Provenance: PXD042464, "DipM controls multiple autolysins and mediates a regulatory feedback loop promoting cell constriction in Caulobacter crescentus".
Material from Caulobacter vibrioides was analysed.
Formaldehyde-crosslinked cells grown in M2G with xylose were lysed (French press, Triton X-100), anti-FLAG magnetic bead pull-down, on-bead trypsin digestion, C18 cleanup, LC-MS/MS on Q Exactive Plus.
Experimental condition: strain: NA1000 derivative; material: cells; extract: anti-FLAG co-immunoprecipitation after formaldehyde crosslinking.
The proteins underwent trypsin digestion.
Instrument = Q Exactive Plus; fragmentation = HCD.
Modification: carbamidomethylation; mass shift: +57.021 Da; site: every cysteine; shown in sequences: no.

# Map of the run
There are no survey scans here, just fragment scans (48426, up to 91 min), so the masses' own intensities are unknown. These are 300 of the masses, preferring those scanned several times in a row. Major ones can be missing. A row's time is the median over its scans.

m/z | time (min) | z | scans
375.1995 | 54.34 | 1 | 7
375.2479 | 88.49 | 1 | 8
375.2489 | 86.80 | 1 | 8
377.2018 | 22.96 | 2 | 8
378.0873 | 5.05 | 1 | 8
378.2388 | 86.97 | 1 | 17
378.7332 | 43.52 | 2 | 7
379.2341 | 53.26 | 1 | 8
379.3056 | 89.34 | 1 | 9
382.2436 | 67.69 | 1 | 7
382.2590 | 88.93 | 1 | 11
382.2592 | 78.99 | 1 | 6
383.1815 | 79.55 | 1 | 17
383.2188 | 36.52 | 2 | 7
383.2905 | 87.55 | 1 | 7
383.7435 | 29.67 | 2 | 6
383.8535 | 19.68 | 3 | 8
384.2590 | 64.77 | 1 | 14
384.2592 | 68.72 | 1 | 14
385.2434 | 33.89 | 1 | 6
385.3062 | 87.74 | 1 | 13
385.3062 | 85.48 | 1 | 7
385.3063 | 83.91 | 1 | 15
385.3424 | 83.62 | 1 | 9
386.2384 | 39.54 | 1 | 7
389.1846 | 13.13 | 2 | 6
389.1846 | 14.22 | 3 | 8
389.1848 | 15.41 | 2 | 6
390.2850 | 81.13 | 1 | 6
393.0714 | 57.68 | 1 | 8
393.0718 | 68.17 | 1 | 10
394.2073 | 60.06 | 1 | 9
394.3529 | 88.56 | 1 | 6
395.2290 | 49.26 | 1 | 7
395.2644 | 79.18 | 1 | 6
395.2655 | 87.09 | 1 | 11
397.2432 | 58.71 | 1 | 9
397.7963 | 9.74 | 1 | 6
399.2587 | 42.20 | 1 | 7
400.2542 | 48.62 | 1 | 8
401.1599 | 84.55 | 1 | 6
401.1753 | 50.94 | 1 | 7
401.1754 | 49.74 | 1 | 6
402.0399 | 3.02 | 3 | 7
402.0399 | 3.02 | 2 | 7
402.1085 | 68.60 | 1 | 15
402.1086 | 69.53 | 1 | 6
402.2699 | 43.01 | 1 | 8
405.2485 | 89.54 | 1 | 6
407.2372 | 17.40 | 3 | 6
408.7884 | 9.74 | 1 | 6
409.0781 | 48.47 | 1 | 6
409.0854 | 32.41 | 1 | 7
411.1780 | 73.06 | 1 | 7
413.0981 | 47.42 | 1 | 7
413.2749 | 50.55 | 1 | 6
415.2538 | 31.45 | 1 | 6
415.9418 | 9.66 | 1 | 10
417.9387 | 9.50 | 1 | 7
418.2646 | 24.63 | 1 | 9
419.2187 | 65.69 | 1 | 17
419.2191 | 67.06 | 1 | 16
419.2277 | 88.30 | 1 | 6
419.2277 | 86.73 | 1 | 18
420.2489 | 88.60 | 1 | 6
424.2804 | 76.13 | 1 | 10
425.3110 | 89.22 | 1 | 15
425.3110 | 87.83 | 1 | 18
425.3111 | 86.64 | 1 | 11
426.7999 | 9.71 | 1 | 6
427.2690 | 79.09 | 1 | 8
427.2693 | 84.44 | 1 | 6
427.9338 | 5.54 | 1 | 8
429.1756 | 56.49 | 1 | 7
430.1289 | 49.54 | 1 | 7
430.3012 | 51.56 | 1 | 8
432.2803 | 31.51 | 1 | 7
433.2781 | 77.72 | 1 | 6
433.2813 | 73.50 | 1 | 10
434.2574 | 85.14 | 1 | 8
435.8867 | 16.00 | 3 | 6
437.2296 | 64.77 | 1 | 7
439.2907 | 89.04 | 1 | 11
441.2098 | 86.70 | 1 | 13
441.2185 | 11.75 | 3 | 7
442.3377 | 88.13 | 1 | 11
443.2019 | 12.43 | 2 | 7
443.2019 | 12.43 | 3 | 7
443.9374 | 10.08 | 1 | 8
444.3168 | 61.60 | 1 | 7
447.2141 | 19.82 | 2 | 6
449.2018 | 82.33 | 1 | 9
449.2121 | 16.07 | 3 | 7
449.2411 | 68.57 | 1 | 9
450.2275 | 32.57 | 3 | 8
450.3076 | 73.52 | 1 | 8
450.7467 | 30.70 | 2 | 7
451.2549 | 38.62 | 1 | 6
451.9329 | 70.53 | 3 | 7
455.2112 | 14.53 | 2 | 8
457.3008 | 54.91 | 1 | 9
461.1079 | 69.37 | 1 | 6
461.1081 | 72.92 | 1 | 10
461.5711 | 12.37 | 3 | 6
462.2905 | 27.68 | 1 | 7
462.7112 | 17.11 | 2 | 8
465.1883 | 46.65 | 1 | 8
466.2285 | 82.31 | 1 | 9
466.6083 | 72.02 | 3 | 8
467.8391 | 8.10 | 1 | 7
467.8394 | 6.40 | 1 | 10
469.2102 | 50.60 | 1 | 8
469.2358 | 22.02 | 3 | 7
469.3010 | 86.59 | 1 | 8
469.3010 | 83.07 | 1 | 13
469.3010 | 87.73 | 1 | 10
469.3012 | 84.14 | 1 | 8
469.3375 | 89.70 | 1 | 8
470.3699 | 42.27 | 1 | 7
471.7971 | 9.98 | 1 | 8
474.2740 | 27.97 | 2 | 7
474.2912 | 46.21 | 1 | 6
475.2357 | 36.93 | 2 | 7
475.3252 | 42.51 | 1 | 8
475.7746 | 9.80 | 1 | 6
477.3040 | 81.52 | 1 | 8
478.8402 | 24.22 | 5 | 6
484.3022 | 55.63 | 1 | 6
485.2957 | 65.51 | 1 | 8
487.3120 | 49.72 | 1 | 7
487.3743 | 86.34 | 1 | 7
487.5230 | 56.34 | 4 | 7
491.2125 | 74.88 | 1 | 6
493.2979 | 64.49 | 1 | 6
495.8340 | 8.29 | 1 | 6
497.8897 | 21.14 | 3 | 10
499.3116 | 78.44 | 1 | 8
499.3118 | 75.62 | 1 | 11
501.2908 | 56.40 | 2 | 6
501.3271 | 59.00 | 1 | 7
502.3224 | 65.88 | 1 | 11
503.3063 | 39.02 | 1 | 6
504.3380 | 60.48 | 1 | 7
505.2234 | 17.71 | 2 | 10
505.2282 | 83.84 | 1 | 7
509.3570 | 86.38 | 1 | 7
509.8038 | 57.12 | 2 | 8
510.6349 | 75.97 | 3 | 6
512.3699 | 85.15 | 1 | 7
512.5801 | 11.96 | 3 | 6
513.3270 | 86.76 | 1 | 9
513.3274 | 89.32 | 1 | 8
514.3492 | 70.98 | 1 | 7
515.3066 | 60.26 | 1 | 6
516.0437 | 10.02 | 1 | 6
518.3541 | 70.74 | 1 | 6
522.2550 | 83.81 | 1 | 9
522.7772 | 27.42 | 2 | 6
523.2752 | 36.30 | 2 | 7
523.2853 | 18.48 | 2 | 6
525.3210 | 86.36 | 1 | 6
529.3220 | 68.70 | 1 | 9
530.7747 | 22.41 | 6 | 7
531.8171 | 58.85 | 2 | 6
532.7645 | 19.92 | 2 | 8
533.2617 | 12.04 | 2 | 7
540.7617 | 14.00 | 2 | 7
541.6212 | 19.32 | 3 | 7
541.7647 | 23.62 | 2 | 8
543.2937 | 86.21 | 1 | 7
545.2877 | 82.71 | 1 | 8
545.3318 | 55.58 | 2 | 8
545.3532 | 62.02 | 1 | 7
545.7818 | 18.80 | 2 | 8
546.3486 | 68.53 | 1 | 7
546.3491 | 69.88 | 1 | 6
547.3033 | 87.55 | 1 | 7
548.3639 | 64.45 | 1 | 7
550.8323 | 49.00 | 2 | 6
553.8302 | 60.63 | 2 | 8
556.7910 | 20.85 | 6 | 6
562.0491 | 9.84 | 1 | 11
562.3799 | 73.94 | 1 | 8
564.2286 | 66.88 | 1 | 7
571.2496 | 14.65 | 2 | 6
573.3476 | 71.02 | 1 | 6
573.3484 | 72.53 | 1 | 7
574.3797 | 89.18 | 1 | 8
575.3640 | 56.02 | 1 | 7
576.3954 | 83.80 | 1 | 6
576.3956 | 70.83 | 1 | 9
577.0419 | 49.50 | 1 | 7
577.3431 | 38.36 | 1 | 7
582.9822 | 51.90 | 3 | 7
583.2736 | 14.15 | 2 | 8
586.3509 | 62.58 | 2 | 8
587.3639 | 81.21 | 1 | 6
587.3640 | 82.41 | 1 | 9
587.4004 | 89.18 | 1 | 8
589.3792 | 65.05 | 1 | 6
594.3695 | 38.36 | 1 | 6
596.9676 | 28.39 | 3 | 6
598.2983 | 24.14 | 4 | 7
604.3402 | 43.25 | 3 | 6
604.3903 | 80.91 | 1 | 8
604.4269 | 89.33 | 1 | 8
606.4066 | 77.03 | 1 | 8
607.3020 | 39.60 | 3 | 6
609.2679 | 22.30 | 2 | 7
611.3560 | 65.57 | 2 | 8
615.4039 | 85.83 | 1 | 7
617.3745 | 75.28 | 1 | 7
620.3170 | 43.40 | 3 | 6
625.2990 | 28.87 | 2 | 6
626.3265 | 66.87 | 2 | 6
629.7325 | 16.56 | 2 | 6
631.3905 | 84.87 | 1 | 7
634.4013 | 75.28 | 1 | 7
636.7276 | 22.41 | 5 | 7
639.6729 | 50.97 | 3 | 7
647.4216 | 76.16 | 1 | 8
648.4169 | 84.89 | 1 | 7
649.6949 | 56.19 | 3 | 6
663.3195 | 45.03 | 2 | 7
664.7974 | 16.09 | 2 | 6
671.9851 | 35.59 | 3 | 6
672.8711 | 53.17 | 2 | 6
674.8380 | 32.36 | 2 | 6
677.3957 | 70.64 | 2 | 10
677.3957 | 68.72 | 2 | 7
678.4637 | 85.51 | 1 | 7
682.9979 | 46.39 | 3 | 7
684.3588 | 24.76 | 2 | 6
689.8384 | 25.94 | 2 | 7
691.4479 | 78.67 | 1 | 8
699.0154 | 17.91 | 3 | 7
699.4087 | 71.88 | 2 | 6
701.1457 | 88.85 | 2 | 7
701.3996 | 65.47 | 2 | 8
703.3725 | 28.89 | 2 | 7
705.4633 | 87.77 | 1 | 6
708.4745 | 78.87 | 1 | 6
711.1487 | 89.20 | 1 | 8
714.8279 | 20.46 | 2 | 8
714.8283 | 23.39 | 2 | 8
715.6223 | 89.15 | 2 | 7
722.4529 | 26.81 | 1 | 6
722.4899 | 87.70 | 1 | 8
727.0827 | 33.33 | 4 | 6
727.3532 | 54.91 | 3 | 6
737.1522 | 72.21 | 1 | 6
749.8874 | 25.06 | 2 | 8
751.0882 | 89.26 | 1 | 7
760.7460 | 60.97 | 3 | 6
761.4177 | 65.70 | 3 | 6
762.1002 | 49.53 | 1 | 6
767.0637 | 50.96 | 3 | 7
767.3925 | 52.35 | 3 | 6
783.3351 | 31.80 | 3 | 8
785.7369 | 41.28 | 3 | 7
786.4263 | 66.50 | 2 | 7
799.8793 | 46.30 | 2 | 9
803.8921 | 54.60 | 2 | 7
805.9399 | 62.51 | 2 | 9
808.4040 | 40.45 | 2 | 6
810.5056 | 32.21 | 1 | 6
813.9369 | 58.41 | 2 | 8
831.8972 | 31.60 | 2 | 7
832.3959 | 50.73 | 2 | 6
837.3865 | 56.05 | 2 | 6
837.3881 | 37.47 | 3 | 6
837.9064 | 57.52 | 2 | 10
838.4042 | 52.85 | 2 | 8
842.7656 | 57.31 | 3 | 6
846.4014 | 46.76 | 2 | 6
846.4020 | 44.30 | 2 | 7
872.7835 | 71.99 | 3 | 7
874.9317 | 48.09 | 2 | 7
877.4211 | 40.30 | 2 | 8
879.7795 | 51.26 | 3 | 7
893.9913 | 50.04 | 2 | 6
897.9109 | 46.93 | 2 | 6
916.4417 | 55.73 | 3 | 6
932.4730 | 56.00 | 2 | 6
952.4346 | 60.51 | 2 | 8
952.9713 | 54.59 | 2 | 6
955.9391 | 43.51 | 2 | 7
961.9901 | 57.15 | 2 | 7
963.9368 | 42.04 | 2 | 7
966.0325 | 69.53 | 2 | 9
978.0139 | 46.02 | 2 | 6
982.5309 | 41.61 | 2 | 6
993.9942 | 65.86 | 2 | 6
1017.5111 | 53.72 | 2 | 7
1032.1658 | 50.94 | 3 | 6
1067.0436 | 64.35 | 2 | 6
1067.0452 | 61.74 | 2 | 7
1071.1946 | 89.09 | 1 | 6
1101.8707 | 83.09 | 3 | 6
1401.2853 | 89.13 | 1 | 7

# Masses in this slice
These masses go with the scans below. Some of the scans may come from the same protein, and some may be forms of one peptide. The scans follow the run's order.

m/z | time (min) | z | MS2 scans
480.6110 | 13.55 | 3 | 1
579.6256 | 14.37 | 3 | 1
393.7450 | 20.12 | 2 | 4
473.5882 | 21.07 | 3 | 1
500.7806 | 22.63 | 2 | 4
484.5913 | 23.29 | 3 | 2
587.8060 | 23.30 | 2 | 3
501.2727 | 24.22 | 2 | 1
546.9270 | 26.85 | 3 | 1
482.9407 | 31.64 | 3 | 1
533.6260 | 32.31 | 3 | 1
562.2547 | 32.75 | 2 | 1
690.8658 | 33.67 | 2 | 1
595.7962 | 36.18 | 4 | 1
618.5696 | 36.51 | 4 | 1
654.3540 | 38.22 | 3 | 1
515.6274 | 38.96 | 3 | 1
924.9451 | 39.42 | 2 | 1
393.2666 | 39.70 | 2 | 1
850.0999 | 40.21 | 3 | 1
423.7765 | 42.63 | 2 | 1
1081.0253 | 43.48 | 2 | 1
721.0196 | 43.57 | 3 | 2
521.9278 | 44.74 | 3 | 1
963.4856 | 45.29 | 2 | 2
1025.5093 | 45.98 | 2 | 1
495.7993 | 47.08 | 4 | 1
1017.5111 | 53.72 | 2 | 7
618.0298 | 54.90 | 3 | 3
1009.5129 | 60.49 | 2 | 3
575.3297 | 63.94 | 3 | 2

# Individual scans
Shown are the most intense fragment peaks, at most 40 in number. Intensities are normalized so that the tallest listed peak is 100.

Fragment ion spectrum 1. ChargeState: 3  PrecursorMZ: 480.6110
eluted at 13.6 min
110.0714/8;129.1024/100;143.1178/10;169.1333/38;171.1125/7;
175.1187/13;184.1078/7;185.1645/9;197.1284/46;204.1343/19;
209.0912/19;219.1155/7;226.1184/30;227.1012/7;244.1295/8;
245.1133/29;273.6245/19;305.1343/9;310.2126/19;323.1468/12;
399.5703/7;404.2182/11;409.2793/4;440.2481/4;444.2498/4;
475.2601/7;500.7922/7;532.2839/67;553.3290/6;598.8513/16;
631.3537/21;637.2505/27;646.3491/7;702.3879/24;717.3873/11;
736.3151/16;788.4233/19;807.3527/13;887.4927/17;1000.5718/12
Leading candidate: DKPVIVAANKAEGK
Assignment confidence: almost certain
Could also be: none
Source protein: GTPase Der (der, A0A0H3CA55)
Marked peaks:
129.1024  y(1)-18
204.1343  y(2)
226.1184  b(2)-18
227.1012  b(2)-17
244.1295  b(2)
310.2126  internal PVI
399.5703  y(12)^3
404.2182  y(4)
409.2793  internal PVIV
440.2481  b(4)
444.2498  y(9)^2
500.7922  y(10)^2
553.3290  b(5)
598.8513  y(12)^2
646.3491  y(6)
717.3873  y(7)
788.4233  y(8)
887.4927  y(9)
1000.5718  y(10)
Probably co-isolated: HANPCGVAVGATQR, charge 3, m/z 479.90; its peaks: y(1) 175.1187, b(3) 323.1468, y(4) 475.2601, y(5) 532.2839, y(6) 631.3537, b(6) 637.2505, y(7) 702.3879, b(7) 736.3151, b(8) 807.3527

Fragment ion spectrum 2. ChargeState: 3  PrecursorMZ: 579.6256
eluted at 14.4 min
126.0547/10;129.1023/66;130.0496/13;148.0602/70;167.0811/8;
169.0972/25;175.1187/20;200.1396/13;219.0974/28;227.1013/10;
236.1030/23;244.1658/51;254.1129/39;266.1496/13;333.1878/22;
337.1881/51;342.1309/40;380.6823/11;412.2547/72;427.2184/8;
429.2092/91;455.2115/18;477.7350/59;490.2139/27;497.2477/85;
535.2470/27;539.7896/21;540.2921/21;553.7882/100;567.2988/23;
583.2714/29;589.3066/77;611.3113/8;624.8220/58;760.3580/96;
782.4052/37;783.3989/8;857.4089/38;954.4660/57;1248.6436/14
Leading candidate: unassigned
Part of the spectrum fits: AKPEDIQPPPQSDSAR, charge 3, m/z 579.29; its peaks: y(1) 175.1187, b(2) 200.1396, y(3) 333.1878, y(5) 535.2470, y(7) 760.3580, b(7) 782.4052, y(8) 857.4089, y(9) 954.4660

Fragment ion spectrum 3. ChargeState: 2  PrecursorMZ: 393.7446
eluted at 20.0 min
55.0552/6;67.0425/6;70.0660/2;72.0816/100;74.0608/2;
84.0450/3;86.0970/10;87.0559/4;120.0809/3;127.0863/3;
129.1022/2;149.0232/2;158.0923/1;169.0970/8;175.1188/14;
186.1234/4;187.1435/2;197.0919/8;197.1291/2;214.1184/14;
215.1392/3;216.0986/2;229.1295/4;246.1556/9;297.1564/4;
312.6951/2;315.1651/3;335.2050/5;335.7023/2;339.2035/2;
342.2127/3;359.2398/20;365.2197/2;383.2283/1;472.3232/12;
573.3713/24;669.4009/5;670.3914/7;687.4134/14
Leading candidate: VNTLIAR
Assignment confidence: almost certain
Could also be: none
Source protein: Pyruvate dehydrogenase E1 component subunit beta (CCNA_01800, A0A0H3C950)
Marked peaks:
72.0816  imm V
74.0608  imm T
86.0970  imm L/I
87.0559  imm N
158.0923  y(1)-17
175.1188  y(1)
186.1234  a(2)
187.1435  internal TL-28
197.0919  b(2)-17
197.1291  internal TL-18
214.1184  b(2)
215.1392  internal TL
216.0986  internal NT
229.1295  y(2)-17
246.1556  y(2)
297.1564  b(3)-18
315.1651  b(3)
335.2050  y(6)-18^2
342.2127  y(3)-17
359.2398  y(3)
472.3232  y(4)
573.3713  y(5)
669.4009  y(6)-18
670.3914  y(6)-17
687.4134  y(6)

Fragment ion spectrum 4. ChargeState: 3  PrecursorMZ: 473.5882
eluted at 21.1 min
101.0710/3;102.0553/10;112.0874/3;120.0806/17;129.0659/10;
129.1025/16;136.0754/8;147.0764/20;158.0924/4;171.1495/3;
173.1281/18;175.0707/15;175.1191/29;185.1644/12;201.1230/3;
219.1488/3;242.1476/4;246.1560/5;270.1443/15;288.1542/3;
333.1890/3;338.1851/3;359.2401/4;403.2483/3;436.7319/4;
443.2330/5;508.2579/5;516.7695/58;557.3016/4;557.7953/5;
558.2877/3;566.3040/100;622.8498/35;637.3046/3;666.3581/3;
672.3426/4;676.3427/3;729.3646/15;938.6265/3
Leading candidate: SSIVFRGPNGAASR
Assignment confidence: almost certain
Could also be: none
Source protein: Pyruvate dehydrogenase E1 component subunit beta (CCNA_01800, A0A0H3C950)
Marked peaks:
101.0710  internal GA-28
112.0874  imm R-17
120.0806  imm F
129.0659  internal GA
147.0764  a(2)
158.0924  y(1)-17
173.1281  internal SI-28
175.0707  b(2)
175.1191  y(1)
201.1230  internal SI
270.1443  b(3)-18
288.1542  b(3)
333.1890  y(3)
443.2330  y(9)^2
508.2579  y(10)-17^2
516.7695  y(10)^2
557.3016  y(11)-18^2
557.7953  y(11)-17^2
566.3040  y(11)^2
622.8498  y(12)^2
666.3581  y(13)^2
672.3426  y(7)
729.3646  y(8)

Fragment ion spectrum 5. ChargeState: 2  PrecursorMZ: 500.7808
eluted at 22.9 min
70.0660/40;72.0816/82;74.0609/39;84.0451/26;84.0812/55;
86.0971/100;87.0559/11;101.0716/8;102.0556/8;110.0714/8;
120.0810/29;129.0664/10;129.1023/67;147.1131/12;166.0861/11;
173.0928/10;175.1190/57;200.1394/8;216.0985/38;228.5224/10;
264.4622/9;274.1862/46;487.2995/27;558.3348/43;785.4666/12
Leading candidate: TNNLANVVR
Assignment confidence: almost certain
Could also be: none
Source protein: M16 family peptidase (CCNA_02661, A0A0H3CB39)
Marked peaks:
72.0816  imm V
74.0609  a(1)
86.0971  imm L/I
87.0559  imm N
175.1190  y(1)
216.0985  b(2)
274.1862  y(2)
487.2995  y(4)
558.3348  y(5)
785.4666  y(7)

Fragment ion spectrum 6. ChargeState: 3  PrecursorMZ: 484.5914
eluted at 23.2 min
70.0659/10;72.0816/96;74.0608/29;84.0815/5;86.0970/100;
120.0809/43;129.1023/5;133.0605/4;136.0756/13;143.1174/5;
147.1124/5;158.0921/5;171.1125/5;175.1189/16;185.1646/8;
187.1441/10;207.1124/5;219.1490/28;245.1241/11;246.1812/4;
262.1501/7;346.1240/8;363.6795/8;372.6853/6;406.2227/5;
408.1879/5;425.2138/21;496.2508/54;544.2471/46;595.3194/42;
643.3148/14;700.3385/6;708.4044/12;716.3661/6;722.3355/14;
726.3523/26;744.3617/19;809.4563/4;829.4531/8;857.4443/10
Leading candidate: RQGSDVTLVAYSR
Assignment confidence: almost certain
Could also be: none
Source protein: Pyruvate dehydrogenase E1 component subunit beta (CCNA_01800, A0A0H3C950)
Marked peaks:
72.0816  imm V
74.0608  imm T
86.0970  imm L/I
136.0756  imm Y
143.1174  internal VA-28
158.0921  y(1)-17
171.1125  internal VA
175.1189  y(1)
245.1241  y(2)-17
262.1501  y(2)
363.6795  b(7)-18^2
372.6853  b(7)^2
408.1879  y(3)-17
425.2138  y(3)
496.2508  y(4)
544.2471  b(5)
595.3194  y(5)
643.3148  b(6)
708.4044  y(6)
716.3661  a(7)
726.3523  b(7)-18
744.3617  b(7)
809.4563  y(7)
829.4531  a(8)
857.4443  b(8)

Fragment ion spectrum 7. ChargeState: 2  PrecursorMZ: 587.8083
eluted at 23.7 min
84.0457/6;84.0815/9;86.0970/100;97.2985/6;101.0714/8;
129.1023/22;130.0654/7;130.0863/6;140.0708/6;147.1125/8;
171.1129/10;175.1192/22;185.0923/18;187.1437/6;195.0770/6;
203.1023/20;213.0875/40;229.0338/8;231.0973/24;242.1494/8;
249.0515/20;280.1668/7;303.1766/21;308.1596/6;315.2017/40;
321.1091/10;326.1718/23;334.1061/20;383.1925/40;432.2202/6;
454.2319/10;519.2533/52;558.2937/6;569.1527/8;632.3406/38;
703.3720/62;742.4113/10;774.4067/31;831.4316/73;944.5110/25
Leading candidate: ETLGAAISEQR
Assignment confidence: almost certain
Could also be: none
Source protein: MCP-signal associated domain protein (CCNA_02976, A0A0H3CB44)
Marked peaks:
84.0457  imm E-18
86.0970  imm L/I
101.0714  imm Q
171.1129  internal LG
175.1192  y(1)
203.1023  a(2)
213.0875  b(2)-18
231.0973  b(2)
242.1494  internal LGA
303.1766  y(2)
308.1596  y(5)-17^2
326.1718  b(3)-18
383.1925  b(4)-18
432.2202  y(3)
454.2319  b(5)-18
519.2533  y(4)
632.3406  y(5)
703.3720  y(6)
774.4067  y(7)
831.4316  y(8)
944.5110  y(9)

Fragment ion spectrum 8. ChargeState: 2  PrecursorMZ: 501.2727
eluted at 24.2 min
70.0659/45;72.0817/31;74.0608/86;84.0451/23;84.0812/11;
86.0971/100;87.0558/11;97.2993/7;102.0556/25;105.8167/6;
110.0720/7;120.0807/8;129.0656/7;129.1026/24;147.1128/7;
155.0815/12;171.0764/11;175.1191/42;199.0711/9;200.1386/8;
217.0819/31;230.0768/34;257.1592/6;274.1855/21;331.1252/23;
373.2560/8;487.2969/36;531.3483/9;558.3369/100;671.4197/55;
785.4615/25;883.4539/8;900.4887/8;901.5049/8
Compared with scan 5, the neutral mass is about 0.98 Da heavier. The peaks in common include scan 5's y(1), y(2), y(4), y(5) and y(7). Shifted by that mass: scan 5's b(2) to 217.0819.
Leading candidate: TN[Deamidated]NLANVVR
Assignment confidence: almost certain
Could also be: none
Source protein: M16 family peptidase (CCNA_02661, A0A0H3CB39)
Marked peaks:
72.0817  imm V
74.0608  a(1)
86.0971  imm L/I
87.0558  imm N
175.1191  y(1)
199.0711  b(2)-18
217.0819  b(2)
230.0768  internal N[Deamidated]N
257.1592  y(2)-17
274.1855  y(2)
331.1252  b(3)
373.2560  y(3)
487.2969  y(4)
558.3369  y(5)
671.4197  y(6)
785.4615  y(7)
900.4887  y(8)

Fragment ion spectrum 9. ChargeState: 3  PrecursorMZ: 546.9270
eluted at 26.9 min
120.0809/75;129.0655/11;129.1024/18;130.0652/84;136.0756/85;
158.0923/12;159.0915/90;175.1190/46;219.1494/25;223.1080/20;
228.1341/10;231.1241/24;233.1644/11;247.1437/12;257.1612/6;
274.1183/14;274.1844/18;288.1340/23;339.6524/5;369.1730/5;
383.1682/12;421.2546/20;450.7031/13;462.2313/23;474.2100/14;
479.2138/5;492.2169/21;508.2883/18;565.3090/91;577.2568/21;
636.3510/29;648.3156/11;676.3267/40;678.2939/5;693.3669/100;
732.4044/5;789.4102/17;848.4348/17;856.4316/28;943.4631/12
Leading candidate: EDKHWSYGAGSFVR
Assignment confidence: almost certain
Could also be: none
Source protein: M16 family peptidase (CCNA_02661, A0A0H3CB39)
Marked peaks:
120.0809  imm F
129.0655  internal GA
136.0756  imm Y
158.0923  y(1)-17
159.0915  imm W
175.1190  y(1)
219.1494  internal FV-28
247.1437  internal FV
257.1612  y(2)-17
274.1183  internal WS
274.1844  y(2)
339.6524  b(5)-18^2
383.1682  b(6)-18^2
421.2546  y(3)
492.2169  b(4)-18
508.2883  y(4)
565.3090  y(5)
636.3510  y(6)
678.2939  b(5)-18
693.3669  y(7)
856.4316  y(8)
943.4631  y(9)

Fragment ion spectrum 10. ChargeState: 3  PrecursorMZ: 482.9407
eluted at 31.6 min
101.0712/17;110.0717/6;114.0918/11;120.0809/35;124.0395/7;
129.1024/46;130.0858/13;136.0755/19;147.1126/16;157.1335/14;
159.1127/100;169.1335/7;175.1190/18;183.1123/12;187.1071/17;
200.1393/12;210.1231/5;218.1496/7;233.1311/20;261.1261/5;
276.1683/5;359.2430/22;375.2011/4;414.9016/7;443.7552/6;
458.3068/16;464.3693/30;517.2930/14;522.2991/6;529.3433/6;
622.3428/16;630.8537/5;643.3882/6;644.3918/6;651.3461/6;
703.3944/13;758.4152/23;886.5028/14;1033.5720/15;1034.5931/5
Leading candidate: SVQVFKDNAVALR
Assignment confidence: almost certain
Could also be: none
Source protein: Methyl-accepting chemotaxis protein (CCNA_00348, A0A0H3C535)
Marked peaks:
101.0712  imm Q
120.0809  imm F
159.1127  a(2)
175.1190  y(1)
187.1071  b(2)
276.1683  internal FK
359.2430  y(3)
375.2011  internal QVF
443.7552  y(8)^2
458.3068  y(4)
517.2930  y(9)^2
529.3433  y(5)
622.3428  y(11)-17^2
630.8537  y(11)^2
643.3882  y(6)
758.4152  y(7)
886.5028  y(8)
1033.5720  y(9)

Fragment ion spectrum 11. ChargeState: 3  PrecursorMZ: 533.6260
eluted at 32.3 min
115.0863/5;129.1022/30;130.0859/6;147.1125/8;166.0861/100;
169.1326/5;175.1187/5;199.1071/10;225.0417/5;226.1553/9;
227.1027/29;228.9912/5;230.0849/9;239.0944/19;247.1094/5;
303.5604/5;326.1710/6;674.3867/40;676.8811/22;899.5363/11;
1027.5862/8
Leading candidate: VM[Oxidation]PEVGAPKPPSFVK
Assignment confidence: highly likely
Could also be: none
Source protein: M16 family peptidase (CCNA_02661, A0A0H3CB39)
Marked peaks:
129.1022  y(1)-18
130.0859  y(1)-17
147.1125  y(1)
247.1094  b(2)
326.1710  internal PEV
674.3867  y(6)
676.8811  y(13)^2
899.5363  y(8)
1027.5862  y(10)

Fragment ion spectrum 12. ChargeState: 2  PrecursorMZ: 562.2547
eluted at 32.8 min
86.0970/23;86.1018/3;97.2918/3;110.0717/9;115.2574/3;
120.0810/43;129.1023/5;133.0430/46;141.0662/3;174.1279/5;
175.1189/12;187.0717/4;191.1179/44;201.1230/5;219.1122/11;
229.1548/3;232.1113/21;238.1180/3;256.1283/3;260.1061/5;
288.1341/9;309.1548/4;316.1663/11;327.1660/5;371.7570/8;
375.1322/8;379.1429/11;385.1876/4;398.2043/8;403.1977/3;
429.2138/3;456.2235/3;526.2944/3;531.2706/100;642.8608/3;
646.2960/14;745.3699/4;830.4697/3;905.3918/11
Leading candidate: AFCVDPGAMR
Assignment confidence: almost certain
Could also be: none
Source protein: Short chain dehydrogenase (CCNA_01728, A0A0H3C836)
Marked peaks:
120.0810  imm F
133.0430  imm C(cam)
175.1189  y(1)
191.1179  a(2)
219.1122  b(2)
232.1113  internal CV-28
260.1061  internal CV
375.1322  internal CVD
379.1429  b(3)
531.2706  y(5)
646.2960  y(6)
745.3699  y(7)
905.3918  y(8)

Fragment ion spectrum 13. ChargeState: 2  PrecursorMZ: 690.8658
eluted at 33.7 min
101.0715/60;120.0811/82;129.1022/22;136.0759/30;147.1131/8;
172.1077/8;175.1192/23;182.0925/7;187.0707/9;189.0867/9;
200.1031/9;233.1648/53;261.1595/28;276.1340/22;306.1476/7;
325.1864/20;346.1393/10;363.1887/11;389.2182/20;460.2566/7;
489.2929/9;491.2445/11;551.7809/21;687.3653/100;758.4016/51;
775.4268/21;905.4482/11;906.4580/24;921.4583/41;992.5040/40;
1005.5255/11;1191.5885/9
Leading candidate: LFQAYAPVQTDK
Assignment confidence: highly likely
Could also be: none
Source protein: M16 family peptidase (CCNA_02661, A0A0H3CB39)
Marked peaks:
101.0715  imm Q
120.0811  imm F
129.1022  y(1)-18
136.0759  imm Y
147.1131  y(1)
172.1077  internal QA-28
200.1031  internal QA
233.1648  a(2)
261.1595  b(2)
276.1340  internal FQ
325.1864  internal PVQ
363.1887  y(3)
389.2182  b(3)
460.2566  b(4)
491.2445  y(4)
551.7809  y(10)-18^2
687.3653  y(6)
758.4016  y(7)
921.4583  y(8)
992.5040  y(9)

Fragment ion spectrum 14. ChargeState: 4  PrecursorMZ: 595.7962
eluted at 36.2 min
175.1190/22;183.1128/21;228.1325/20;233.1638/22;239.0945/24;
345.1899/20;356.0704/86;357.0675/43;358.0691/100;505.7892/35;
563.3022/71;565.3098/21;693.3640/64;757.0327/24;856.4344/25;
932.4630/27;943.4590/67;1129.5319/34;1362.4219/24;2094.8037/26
Compared with scan 9, this peptide measures about 741.40 Da heavier. The peaks in common include that scan's y(1), y(5), y(7), y(8) and y(9).
Leading candidate: LNMNLREDKHWSYGAGSFVR
Assignment confidence: highly likely
Could also be: none
Source protein: M16 family peptidase (CCNA_02661, A0A0H3CB39)
Marked peaks:
175.1190  y(1)
228.1325  b(2)
565.3098  y(5)
693.3640  y(7)
856.4344  y(8)
943.4590  y(9)
1129.5319  y(10)

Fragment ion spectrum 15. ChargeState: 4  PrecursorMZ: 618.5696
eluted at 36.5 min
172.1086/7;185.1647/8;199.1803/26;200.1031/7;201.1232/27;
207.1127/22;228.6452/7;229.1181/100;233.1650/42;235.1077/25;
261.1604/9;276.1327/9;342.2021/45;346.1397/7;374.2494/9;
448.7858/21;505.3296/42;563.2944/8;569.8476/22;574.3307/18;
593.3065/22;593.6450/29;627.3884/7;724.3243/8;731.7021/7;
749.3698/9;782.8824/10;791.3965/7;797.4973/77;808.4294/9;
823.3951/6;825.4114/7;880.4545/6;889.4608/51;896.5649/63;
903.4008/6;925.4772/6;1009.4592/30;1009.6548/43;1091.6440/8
Leading candidate: LFQAYAPVQTDKTAESFAEARK
Assignment confidence: highly likely
Could also be: none
Source protein: M16 family peptidase (CCNA_02661, A0A0H3CB39)
Marked peaks:
233.1650  a(2)
261.1604  b(2)
374.2494  y(3)
574.3307  y(5)
593.3065  y(16)^3
593.6450  y(16)^3 iso1
782.8824  y(14)-17^2
791.3965  b(7)
808.4294  y(7)
880.4545  y(16)-18^2
889.4608  y(16)^2

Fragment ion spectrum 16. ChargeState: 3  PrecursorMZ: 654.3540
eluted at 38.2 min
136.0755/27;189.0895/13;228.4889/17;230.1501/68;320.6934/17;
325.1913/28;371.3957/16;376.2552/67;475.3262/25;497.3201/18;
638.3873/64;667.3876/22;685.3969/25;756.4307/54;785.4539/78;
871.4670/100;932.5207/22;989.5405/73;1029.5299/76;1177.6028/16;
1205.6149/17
Leading candidate: IRLNSTADTGFFYVTKK
Assignment confidence: almost certain
Could also be: none
Source protein: Large ribosomal subunit protein bL33 (rpmG, B8GZL9)
Marked peaks:
136.0755  imm Y
230.1501  internal TK
376.2552  y(3)
475.3262  y(4)
497.3201  b(4)
638.3873  y(5)
667.3876  b(6)-18
685.3969  b(6)
756.4307  b(7)
785.4539  y(6)
871.4670  b(8)
932.5207  y(7)
989.5405  y(8)
1029.5299  b(10)
1205.6149  y(10)

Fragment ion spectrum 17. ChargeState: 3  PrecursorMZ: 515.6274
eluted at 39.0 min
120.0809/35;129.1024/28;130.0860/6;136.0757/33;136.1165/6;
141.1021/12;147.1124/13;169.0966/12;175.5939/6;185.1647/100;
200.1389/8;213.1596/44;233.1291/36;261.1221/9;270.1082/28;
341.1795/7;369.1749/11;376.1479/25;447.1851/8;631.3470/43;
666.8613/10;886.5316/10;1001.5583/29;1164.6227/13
Leading candidate: VIAPYDAADAKGLLK
Assignment confidence: highly likely
Could also be: none
Source protein: Pyruvate dehydrogenase E1 component subunit beta (CCNA_01800, A0A0H3C950)
Marked peaks:
129.1024  y(1)-18
130.0860  y(1)-17
136.0757  imm Y
141.1021  internal AP-28
147.1124  y(1)
169.0966  internal AP
185.1647  a(2)
200.1389  internal AK
213.1596  b(2)
233.1291  internal PY-28
261.1221  internal PY
376.1479  internal PYD
447.1851  internal APYD
631.3470  y(12)^2
666.8613  y(13)^2
886.5316  y(9)
1001.5583  y(10)
1164.6227  y(11)

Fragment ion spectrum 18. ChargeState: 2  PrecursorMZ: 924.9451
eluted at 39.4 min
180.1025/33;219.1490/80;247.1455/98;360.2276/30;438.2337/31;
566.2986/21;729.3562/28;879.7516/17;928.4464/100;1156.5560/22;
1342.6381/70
Leading candidate: VFLM[Oxidation]GEEVAQYQGAYK
Assignment confidence: almost certain
Could also be: none
Source protein: Pyruvate dehydrogenase E1 component subunit beta (CCNA_01800, A0A0H3C950)
Marked peaks:
219.1490  a(2)
247.1455  b(2)
360.2276  b(3)
438.2337  y(4)
566.2986  y(5)
729.3562  y(6)
928.4464  y(8)
1156.5560  y(10)
1342.6381  y(12)

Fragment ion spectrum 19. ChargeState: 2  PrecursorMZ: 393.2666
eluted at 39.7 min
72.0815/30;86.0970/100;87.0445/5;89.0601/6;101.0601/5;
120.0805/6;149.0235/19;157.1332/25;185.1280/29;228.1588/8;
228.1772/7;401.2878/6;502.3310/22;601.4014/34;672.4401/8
Leading candidate: LAVTLLR
Assignment confidence: almost certain
Could also be: none
Source protein: Acid phosphatase (CCNA_00363, A0A0H3C548)
Marked peaks:
72.0815  imm V
86.0970  imm L/I
157.1332  a(2)
185.1280  b(2)
401.2878  y(3)
502.3310  y(4)
601.4014  y(5)
672.4401  y(6)

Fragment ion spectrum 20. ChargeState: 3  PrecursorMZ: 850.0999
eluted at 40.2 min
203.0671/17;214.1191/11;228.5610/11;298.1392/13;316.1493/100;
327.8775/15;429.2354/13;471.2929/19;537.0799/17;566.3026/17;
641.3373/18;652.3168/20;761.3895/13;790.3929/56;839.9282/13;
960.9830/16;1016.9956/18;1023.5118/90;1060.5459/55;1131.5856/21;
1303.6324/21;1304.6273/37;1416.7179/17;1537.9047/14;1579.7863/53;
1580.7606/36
Leading candidate: SDLLAQNQVYLGDAGAYKHSLER
Assignment confidence: almost certain
Could also be: none
Source protein: M16 family peptidase (CCNA_02661, A0A0H3CB39)
Marked peaks:
203.0671  b(2)
298.1392  b(3)-18
316.1493  b(3)
429.2354  b(4)
566.3026  y(10)^2
641.3373  y(5)
652.3168  y(12)^2
790.3929  y(14)^2
839.9282  y(15)^2
960.9830  y(17)^2
1060.5459  y(9)
1131.5856  y(10)
1303.6324  y(12)
1416.7179  y(13)
1579.7863  y(14)

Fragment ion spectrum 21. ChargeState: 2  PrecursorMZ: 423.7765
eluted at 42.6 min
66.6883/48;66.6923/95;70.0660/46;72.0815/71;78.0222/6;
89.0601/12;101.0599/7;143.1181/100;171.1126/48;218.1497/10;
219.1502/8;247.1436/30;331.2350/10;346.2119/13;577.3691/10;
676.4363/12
Leading candidate: AVVFVLAK
Assignment confidence: almost certain
Could also be: none
Source protein: GTPase Der (der, A0A0H3CA55)
Marked peaks:
72.0815  imm V
143.1181  a(2)
171.1126  b(2)
218.1497  y(2)
219.1502  internal VF-28
247.1436  internal VF
331.2350  y(3)
346.2119  internal VVF
577.3691  y(5)
676.4363  y(6)

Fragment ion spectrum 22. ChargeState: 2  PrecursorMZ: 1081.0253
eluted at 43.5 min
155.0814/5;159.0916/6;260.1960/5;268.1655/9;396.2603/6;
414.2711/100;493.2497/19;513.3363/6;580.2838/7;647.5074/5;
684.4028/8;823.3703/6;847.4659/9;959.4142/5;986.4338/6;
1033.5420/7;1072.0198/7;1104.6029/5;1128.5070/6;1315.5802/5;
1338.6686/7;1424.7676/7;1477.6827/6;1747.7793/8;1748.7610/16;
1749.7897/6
Leading candidate: VGAQHSQDYAAWYGNVPGLK
Assignment confidence: almost certain
Could also be: none
Source protein: Pyruvate dehydrogenase E1 component subunit beta (CCNA_01800, A0A0H3C950)
Marked peaks:
155.0814  internal PG
159.0916  imm W
260.1960  y(2)
268.1655  internal PGL
396.2603  y(4)-18
414.2711  y(4)
493.2497  b(5)
513.3363  y(5)
580.2838  b(6)
684.4028  y(7)
823.3703  b(8)
847.4659  y(8)
986.4338  b(9)
1033.5420  y(9)
1072.0198  precursor-18^2
1128.5070  b(11)
1338.6686  y(12)
1747.7793  b(16)

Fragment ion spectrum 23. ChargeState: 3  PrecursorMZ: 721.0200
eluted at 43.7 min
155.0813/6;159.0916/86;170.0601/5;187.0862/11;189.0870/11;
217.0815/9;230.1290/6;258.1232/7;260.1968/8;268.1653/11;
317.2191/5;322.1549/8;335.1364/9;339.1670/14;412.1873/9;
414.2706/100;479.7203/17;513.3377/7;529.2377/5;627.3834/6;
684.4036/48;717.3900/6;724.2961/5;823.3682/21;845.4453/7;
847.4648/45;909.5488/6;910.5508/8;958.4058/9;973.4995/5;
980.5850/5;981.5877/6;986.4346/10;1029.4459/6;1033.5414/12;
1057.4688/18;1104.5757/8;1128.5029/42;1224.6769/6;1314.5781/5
Same neutral mass as scan 22, in a different charge state and at about the same time. Shared peaks include that scan's b(9), b(11), y(2), y(4), y(5), y(7), y(8) and y(9).
Leading candidate: VGAQHSQDYAAWYGNVPGLK
Assignment confidence: almost certain
Could also be: none
Source protein: Pyruvate dehydrogenase E1 component subunit beta (CCNA_01800, A0A0H3C950)
Marked peaks:
155.0813  internal PG
159.0916  imm W
230.1290  internal AW-28
258.1232  internal AW
260.1968  y(2)
268.1653  internal PGL
317.2191  y(3)
335.1364  internal YGN
339.1670  b(4)-17
412.1873  b(8)^2
414.2706  y(4)
513.3377  y(5)
529.2377  b(10)^2
627.3834  y(6)
684.4036  y(7)
823.3682  b(8)
847.4648  y(8)
986.4346  b(9)
1033.5414  y(9)
1057.4688  b(10)
1104.5757  y(10)
1128.5029  b(11)
1314.5781  b(12)

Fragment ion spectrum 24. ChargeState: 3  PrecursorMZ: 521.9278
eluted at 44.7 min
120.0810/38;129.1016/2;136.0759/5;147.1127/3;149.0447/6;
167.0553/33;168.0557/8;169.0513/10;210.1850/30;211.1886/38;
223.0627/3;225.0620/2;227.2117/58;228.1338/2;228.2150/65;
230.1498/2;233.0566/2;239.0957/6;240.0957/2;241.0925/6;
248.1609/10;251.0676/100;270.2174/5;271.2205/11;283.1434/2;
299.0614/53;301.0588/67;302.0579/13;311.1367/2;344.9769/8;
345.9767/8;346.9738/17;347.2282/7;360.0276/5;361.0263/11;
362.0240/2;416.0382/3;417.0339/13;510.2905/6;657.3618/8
Leading candidate: LNSTADTGFFYVTK
Assignment confidence: highly likely
Could also be: none
Source protein: Large ribosomal subunit protein bL33 (rpmG, B8GZL9)
Marked peaks:
120.0810  imm F
129.1016  y(1)-18
136.0759  imm Y
147.1127  y(1)
228.1338  b(2)
230.1498  y(2)-18
248.1609  y(2)
347.2282  y(3)
510.2905  y(4)
657.3618  y(5)

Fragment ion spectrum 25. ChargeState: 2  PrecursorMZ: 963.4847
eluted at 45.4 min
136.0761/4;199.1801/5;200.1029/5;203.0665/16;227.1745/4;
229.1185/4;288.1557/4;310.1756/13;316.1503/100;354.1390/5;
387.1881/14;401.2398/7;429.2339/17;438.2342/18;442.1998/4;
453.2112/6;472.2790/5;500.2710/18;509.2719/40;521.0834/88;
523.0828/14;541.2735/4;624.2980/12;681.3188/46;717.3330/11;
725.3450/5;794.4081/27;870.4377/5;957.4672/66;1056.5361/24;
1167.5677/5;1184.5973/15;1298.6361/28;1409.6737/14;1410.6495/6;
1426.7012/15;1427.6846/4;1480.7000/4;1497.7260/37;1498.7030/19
Relative to scan 20, the neutral mass is about 622.32 Da lighter. Shared peaks include scan 20's b(2), b(3) and b(4). Shifted by that mass: that scan's y(9) to 438.2342 (y(4) here), y(10) to 509.2719 (y(5) here), y(12) to 681.3188 (y(7) here), y(13) to 794.4081 (y(8) here), y(14) to 957.4672 (y(9) here).
Leading candidate: SDLLAQNQVYLGDAGAYK
Assignment confidence: almost certain
Could also be: none
Source protein: M16 family peptidase (CCNA_02661, A0A0H3CB39)
Marked peaks:
136.0761  imm Y
199.1801  internal LL-28
200.1029  internal AQ
203.0665  b(2)
227.1745  internal LL
229.1185  internal DL
288.1557  a(3)
310.1756  y(2)
316.1503  b(3)
401.2398  a(4)
429.2339  b(4)
438.2342  y(4)
472.2790  a(5)
500.2710  b(5)
509.2719  y(5)
624.2980  y(6)
681.3188  y(7)
725.3450  b(7)-17
794.4081  y(8)
870.4377  b(8)
957.4672  y(9)
1056.5361  y(10)
1167.5677  y(11)-17
1184.5973  y(11)
1298.6361  y(12)
1409.6737  y(13)-17
1426.7012  y(13)
1480.7000  y(14)-17
1497.7260  y(14)

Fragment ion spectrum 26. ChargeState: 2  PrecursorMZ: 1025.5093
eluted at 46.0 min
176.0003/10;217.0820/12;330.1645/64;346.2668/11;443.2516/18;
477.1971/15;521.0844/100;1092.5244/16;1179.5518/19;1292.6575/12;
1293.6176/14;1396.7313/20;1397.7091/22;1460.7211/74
Leading candidate: TDILM[Oxidation]PALSPTM[Oxidation]EEGTLAK
Assignment confidence: highly likely
Could also be: none
Source protein: Pyruvate dehydrogenase E1 component subunit beta (CCNA_01800, A0A0H3C950)
Marked peaks:
217.0820  b(2)
330.1645  b(3)
443.2516  b(4)
1092.5244  y(10)
1179.5518  y(11)
1292.6575  y(12)
1396.7313  y(14)-64
1460.7211  y(14)

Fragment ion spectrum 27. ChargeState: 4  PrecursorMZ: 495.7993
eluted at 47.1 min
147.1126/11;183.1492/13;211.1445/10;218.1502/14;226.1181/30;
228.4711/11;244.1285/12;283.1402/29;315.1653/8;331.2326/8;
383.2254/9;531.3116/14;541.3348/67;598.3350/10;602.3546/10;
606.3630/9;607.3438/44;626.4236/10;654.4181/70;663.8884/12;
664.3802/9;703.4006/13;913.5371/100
Leading candidate: KELLGIIGDKPITAAELAK
Assignment confidence: almost certain
Could also be: none
Source protein: M16 family peptidase (CCNA_02661, A0A0H3CB39)
Marked peaks:
147.1126  y(1)
183.1492  internal PI-28
211.1445  internal PI
218.1502  y(2)
244.1285  internal DK
331.2326  y(3)
531.3116  y(5)
541.3348  b(5)
598.3350  y(12)-18^2
602.3546  y(6)
607.3438  y(12)^2
626.4236  a(6)
654.4181  b(6)
663.8884  y(13)^2
703.4006  y(7)
913.5371  y(9)

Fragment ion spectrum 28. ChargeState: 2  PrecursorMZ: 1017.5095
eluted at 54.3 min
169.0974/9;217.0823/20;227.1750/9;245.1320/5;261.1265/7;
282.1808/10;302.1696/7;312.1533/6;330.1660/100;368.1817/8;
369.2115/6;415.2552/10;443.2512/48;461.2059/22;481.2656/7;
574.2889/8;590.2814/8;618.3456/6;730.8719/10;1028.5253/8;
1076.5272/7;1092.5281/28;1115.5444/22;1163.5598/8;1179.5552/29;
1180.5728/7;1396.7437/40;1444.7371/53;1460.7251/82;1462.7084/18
Relative to scan 26, this peptide measures about 16.00 Da lighter. The peaks in common include that scan's b(2), b(3), b(4), y(10), y(11) and y(14).
Leading candidate: TDILMPALSPTM[Oxidation]EEGTLAK
Assignment confidence: highly likely
Could also be: none
Source protein: Pyruvate dehydrogenase E1 component subunit beta (CCNA_01800, A0A0H3C950)
Marked peaks:
169.0974  internal PA
217.0823  b(2)
227.1750  internal IL
245.1320  internal LM
282.1808  internal PAL
302.1696  a(3)
312.1533  b(3)-18
330.1660  b(3)
369.2115  internal PALS
415.2552  y(4)-17
443.2512  b(4)
574.2889  b(5)
590.2814  y(11)^2
618.3456  y(6)
730.8719  y(14)^2
1028.5253  y(10)-64
1092.5281  y(10)
1179.5552  y(11)
1460.7251  y(14)

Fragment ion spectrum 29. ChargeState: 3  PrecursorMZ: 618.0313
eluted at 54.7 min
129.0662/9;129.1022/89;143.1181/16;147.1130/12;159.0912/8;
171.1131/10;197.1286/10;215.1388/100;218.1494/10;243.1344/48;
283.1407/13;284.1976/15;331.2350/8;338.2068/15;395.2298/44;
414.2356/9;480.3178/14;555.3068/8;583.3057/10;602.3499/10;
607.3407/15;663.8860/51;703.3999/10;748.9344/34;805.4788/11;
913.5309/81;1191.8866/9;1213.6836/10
Against scan 27, the neutral mass is about 128.10 Da lighter. Shared peaks include that scan's y(1), y(2), y(3), y(6), y(7), y(9), y(12)^2 and y(13)^2.
Leading candidate: ELLGIIGDKPITAAELAK
Assignment confidence: almost certain
Could also be: none
Source protein: M16 family peptidase (CCNA_02661, A0A0H3CB39)
Marked peaks:
129.1022  y(1)-18
143.1181  internal LG-28
147.1130  y(1)
171.1131  internal LG
215.1388  a(2)
218.1494  y(2)
243.1344  b(2)
284.1976  internal LLG
331.2350  y(3)
338.2068  b(3)-18
395.2298  b(4)-18
414.2356  internal IGDK
583.3057  internal PITAAE
602.3499  y(6)
607.3407  y(12)^2
663.8860  y(13)^2
703.3999  y(7)
748.9344  y(15)^2
805.4788  y(16)^2
913.5309  y(9)
1213.6836  y(12)

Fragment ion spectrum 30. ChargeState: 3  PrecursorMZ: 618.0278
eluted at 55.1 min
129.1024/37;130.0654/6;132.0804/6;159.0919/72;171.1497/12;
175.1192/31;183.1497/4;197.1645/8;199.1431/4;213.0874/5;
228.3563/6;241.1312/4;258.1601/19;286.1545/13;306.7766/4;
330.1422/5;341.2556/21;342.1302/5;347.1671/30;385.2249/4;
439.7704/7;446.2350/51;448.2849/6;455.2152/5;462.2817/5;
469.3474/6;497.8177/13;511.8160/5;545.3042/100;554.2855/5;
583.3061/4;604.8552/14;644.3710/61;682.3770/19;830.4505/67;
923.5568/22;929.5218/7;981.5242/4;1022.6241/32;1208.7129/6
Leading candidate: KVIKPDELVWVVVGDR
Assignment confidence: almost certain
Could also be: none
Source protein: M16 family peptidase (CCNA_02661, A0A0H3CB39)
Marked peaks:
159.0919  imm W
171.1497  internal VV-28
175.1192  y(1)
199.1431  internal VV
213.0874  internal PD
258.1601  internal VW-28
286.1545  internal VW
330.1422  y(3)-17
341.2556  b(3)
342.1302  internal PDE
347.1671  y(3)
385.2249  internal VWV
446.2350  y(4)
455.2152  internal PDEL
462.2817  b(8)^2
469.3474  b(4)
511.8160  b(9)^2
545.3042  y(5)
554.2855  internal PDELV
604.8552  b(10)^2
644.3710  y(6)
830.4505  y(7)
923.5568  b(8)
929.5218  y(8)
1022.6241  b(9)
1208.7129  b(10)

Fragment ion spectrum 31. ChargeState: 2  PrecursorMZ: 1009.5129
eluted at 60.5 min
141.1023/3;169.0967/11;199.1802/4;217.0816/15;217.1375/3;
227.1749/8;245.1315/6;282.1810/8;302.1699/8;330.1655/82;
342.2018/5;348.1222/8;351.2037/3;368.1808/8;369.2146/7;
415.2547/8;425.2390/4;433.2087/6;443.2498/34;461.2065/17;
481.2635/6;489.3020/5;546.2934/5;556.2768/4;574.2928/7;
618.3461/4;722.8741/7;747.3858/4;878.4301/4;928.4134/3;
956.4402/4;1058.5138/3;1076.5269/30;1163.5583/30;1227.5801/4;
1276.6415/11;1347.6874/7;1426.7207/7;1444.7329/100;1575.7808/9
Compared with scan 28, the neutral mass is about 15.99 Da lighter. Recurring here: that scan's b(2), b(3), b(4), b(5) and y(6). Moved by the same mass, divided by the ion's charge: that scan's y(10) to 1076.5269, y(11) to 1163.5583, y(14) to 1444.7329, y(14)^2 to 722.8741.
Leading candidate: TDILMPALSPTMEEGTLAK
Assignment confidence: almost certain
Could also be: none
Source protein: Pyruvate dehydrogenase E1 component subunit beta (CCNA_01800, A0A0H3C950)
Marked peaks:
141.1023  internal PA-28
169.0967  internal PA
199.1802  internal IL-28
217.0816  b(2)
217.1375  internal LM-28
227.1749  internal IL
245.1315  internal LM
282.1810  internal PAL
302.1699  a(3)
330.1655  b(3)
342.2018  internal DIL
369.2146  internal PALS
415.2547  y(4)-17
425.2390  b(4)-18
443.2498  b(4)
489.3020  y(5)
546.2934  a(5)
556.2768  b(5)-18
574.2928  b(5)
618.3461  y(6)
722.8741  y(14)^2
747.3858  y(7)
878.4301  y(8)
1058.5138  y(10)-18
1076.5269  y(10)
1163.5583  y(11)
1276.6415  y(12)
1347.6874  y(13)
1426.7207  y(14)-18
1444.7329  y(14)
1575.7808  y(15)

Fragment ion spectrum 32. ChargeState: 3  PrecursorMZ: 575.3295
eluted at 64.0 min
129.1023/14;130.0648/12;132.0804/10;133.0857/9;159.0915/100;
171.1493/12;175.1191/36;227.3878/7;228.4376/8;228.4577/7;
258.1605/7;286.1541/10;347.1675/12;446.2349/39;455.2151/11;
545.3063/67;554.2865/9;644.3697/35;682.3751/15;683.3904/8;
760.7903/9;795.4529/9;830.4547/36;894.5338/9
Against scan 30, this peptide measures about 128.09 Da lighter. The peaks in common include scan 30's y(1), y(3), y(4), y(5), y(6) and y(7). Shifted by that mass: scan 30's b(8) to 795.4529 (b(7) here), b(9) to 894.5338 (b(8) here).
Leading candidate: VIKPDELVWVVVGDR
Assignment confidence: almost certain
Could also be: none
Source protein: M16 family peptidase (CCNA_02661, A0A0H3CB39)
Marked peaks:
159.0915  imm W
175.1191  y(1)
258.1605  internal VW-28
286.1541  internal VW
347.1675  y(3)
446.2349  y(4)
455.2151  internal PDEL
545.3063  y(5)
554.2865  internal PDELV
644.3697  y(6)
682.3751  b(6)
795.4529  b(7)
830.4547  y(7)
894.5338  b(8)

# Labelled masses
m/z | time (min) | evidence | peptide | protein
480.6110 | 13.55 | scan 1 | DKPVIVAANKAEGK | der
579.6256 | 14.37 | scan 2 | unknown | -
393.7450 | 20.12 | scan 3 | VNTLIAR | Pyruvate dehydrogenase E1 component subunit beta (A0A0H3C950)
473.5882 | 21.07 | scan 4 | SSIVFRGPNGAASR | Pyruvate dehydrogenase E1 component subunit beta (A0A0H3C950)
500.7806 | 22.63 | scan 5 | TNNLANVVR | M16 family peptidase (A0A0H3CB39)
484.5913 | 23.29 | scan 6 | RQGSDVTLVAYSR | Pyruvate dehydrogenase E1 component subunit beta (A0A0H3C950)
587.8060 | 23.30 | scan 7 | ETLGAAISEQR | MCP-signal associated domain protein (A0A0H3CB44)
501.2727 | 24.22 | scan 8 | TN[Deamidated]NLANVVR | M16 family peptidase (A0A0H3CB39)
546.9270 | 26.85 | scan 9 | EDKHWSYGAGSFVR | M16 family peptidase (A0A0H3CB39)
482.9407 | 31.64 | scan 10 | SVQVFKDNAVALR | Methyl-accepting chemotaxis protein (A0A0H3C535)
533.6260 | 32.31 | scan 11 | VM[Oxidation]PEVGAPKPPSFVK | M16 family peptidase (A0A0H3CB39)
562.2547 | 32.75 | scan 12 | AFCVDPGAMR | Short chain dehydrogenase (A0A0H3C836)
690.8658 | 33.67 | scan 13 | LFQAYAPVQTDK | M16 family peptidase (A0A0H3CB39)
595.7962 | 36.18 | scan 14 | LNMNLREDKHWSYGAGSFVR | M16 family peptidase (A0A0H3CB39)
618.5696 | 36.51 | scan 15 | LFQAYAPVQTDKTAESFAEARK | M16 family peptidase (A0A0H3CB39)
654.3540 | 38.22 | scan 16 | IRLNSTADTGFFYVTKK | rpmG
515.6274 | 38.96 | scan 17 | VIAPYDAADAKGLLK | Pyruvate dehydrogenase E1 component subunit beta (A0A0H3C950)
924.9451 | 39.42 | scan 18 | VFLM[Oxidation]GEEVAQYQGAYK | Pyruvate dehydrogenase E1 component subunit beta (A0A0H3C950)
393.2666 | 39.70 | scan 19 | LAVTLLR | Acid phosphatase (A0A0H3C548)
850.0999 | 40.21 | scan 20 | SDLLAQNQVYLGDAGAYKHSLER | M16 family peptidase (A0A0H3CB39)
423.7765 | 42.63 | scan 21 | AVVFVLAK | der
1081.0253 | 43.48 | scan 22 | VGAQHSQDYAAWYGNVPGLK | Pyruvate dehydrogenase E1 component subunit beta (A0A0H3C950)
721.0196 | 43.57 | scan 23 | VGAQHSQDYAAWYGNVPGLK | Pyruvate dehydrogenase E1 component subunit beta (A0A0H3C950)
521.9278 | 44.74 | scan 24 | LNSTADTGFFYVTK | rpmG
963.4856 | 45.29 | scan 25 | SDLLAQNQVYLGDAGAYK | M16 family peptidase (A0A0H3CB39)
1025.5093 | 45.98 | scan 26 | TDILM[Oxidation]PALSPTM[Oxidation]EEGTLAK | Pyruvate dehydrogenase E1 component subunit beta (A0A0H3C950)
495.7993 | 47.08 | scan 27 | KELLGIIGDKPITAAELAK | M16 family peptidase (A0A0H3CB39)
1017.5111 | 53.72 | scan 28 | TDILMPALSPTM[Oxidation]EEGTLAK | Pyruvate dehydrogenase E1 component subunit beta (A0A0H3C950)
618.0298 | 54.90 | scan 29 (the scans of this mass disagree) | ELLGIIGDKPITAAELAK | M16 family peptidase (A0A0H3CB39)
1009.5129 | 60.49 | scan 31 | TDILMPALSPTMEEGTLAK | Pyruvate dehydrogenase E1 component subunit beta (A0A0H3C950)
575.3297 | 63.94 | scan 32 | VIKPDELVWVVVGDR | M16 family peptidase (A0A0H3CB39)

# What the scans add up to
- Scans 1 and 21: 2 peptides of GTPase Der (der, A0A0H3CA55). These scans cover residues 111-124 and 291-298 of its 588 residues.
- Scans 3, 4, 6, 17, 18, 22, 23, 26, 28 and 31: 7 peptides of Pyruvate dehydrogenase E1 component subunit beta (CCNA_01800, A0A0H3C950). These scans cover residues 2-20, 69-75, 148-163, 235-283 and 324-336 of its 450 residues.
- Scans 5, 8, 9, 11, 13, 14, 15, 20, 25, 27, 29, 30 and 32: 12 peptides of M16 family peptidase (CCNA_02661, A0A0H3CB39). These scans cover residues 403-411, 423-445, 488-502, 773-792, 799-838 and 895-910 of its 935 residues.
- Scans 16 and 24: 2 peptides of Large ribosomal subunit protein bL33 (rpmG, B8GZL9). These scans cover residues 9-25 of its 55 residues.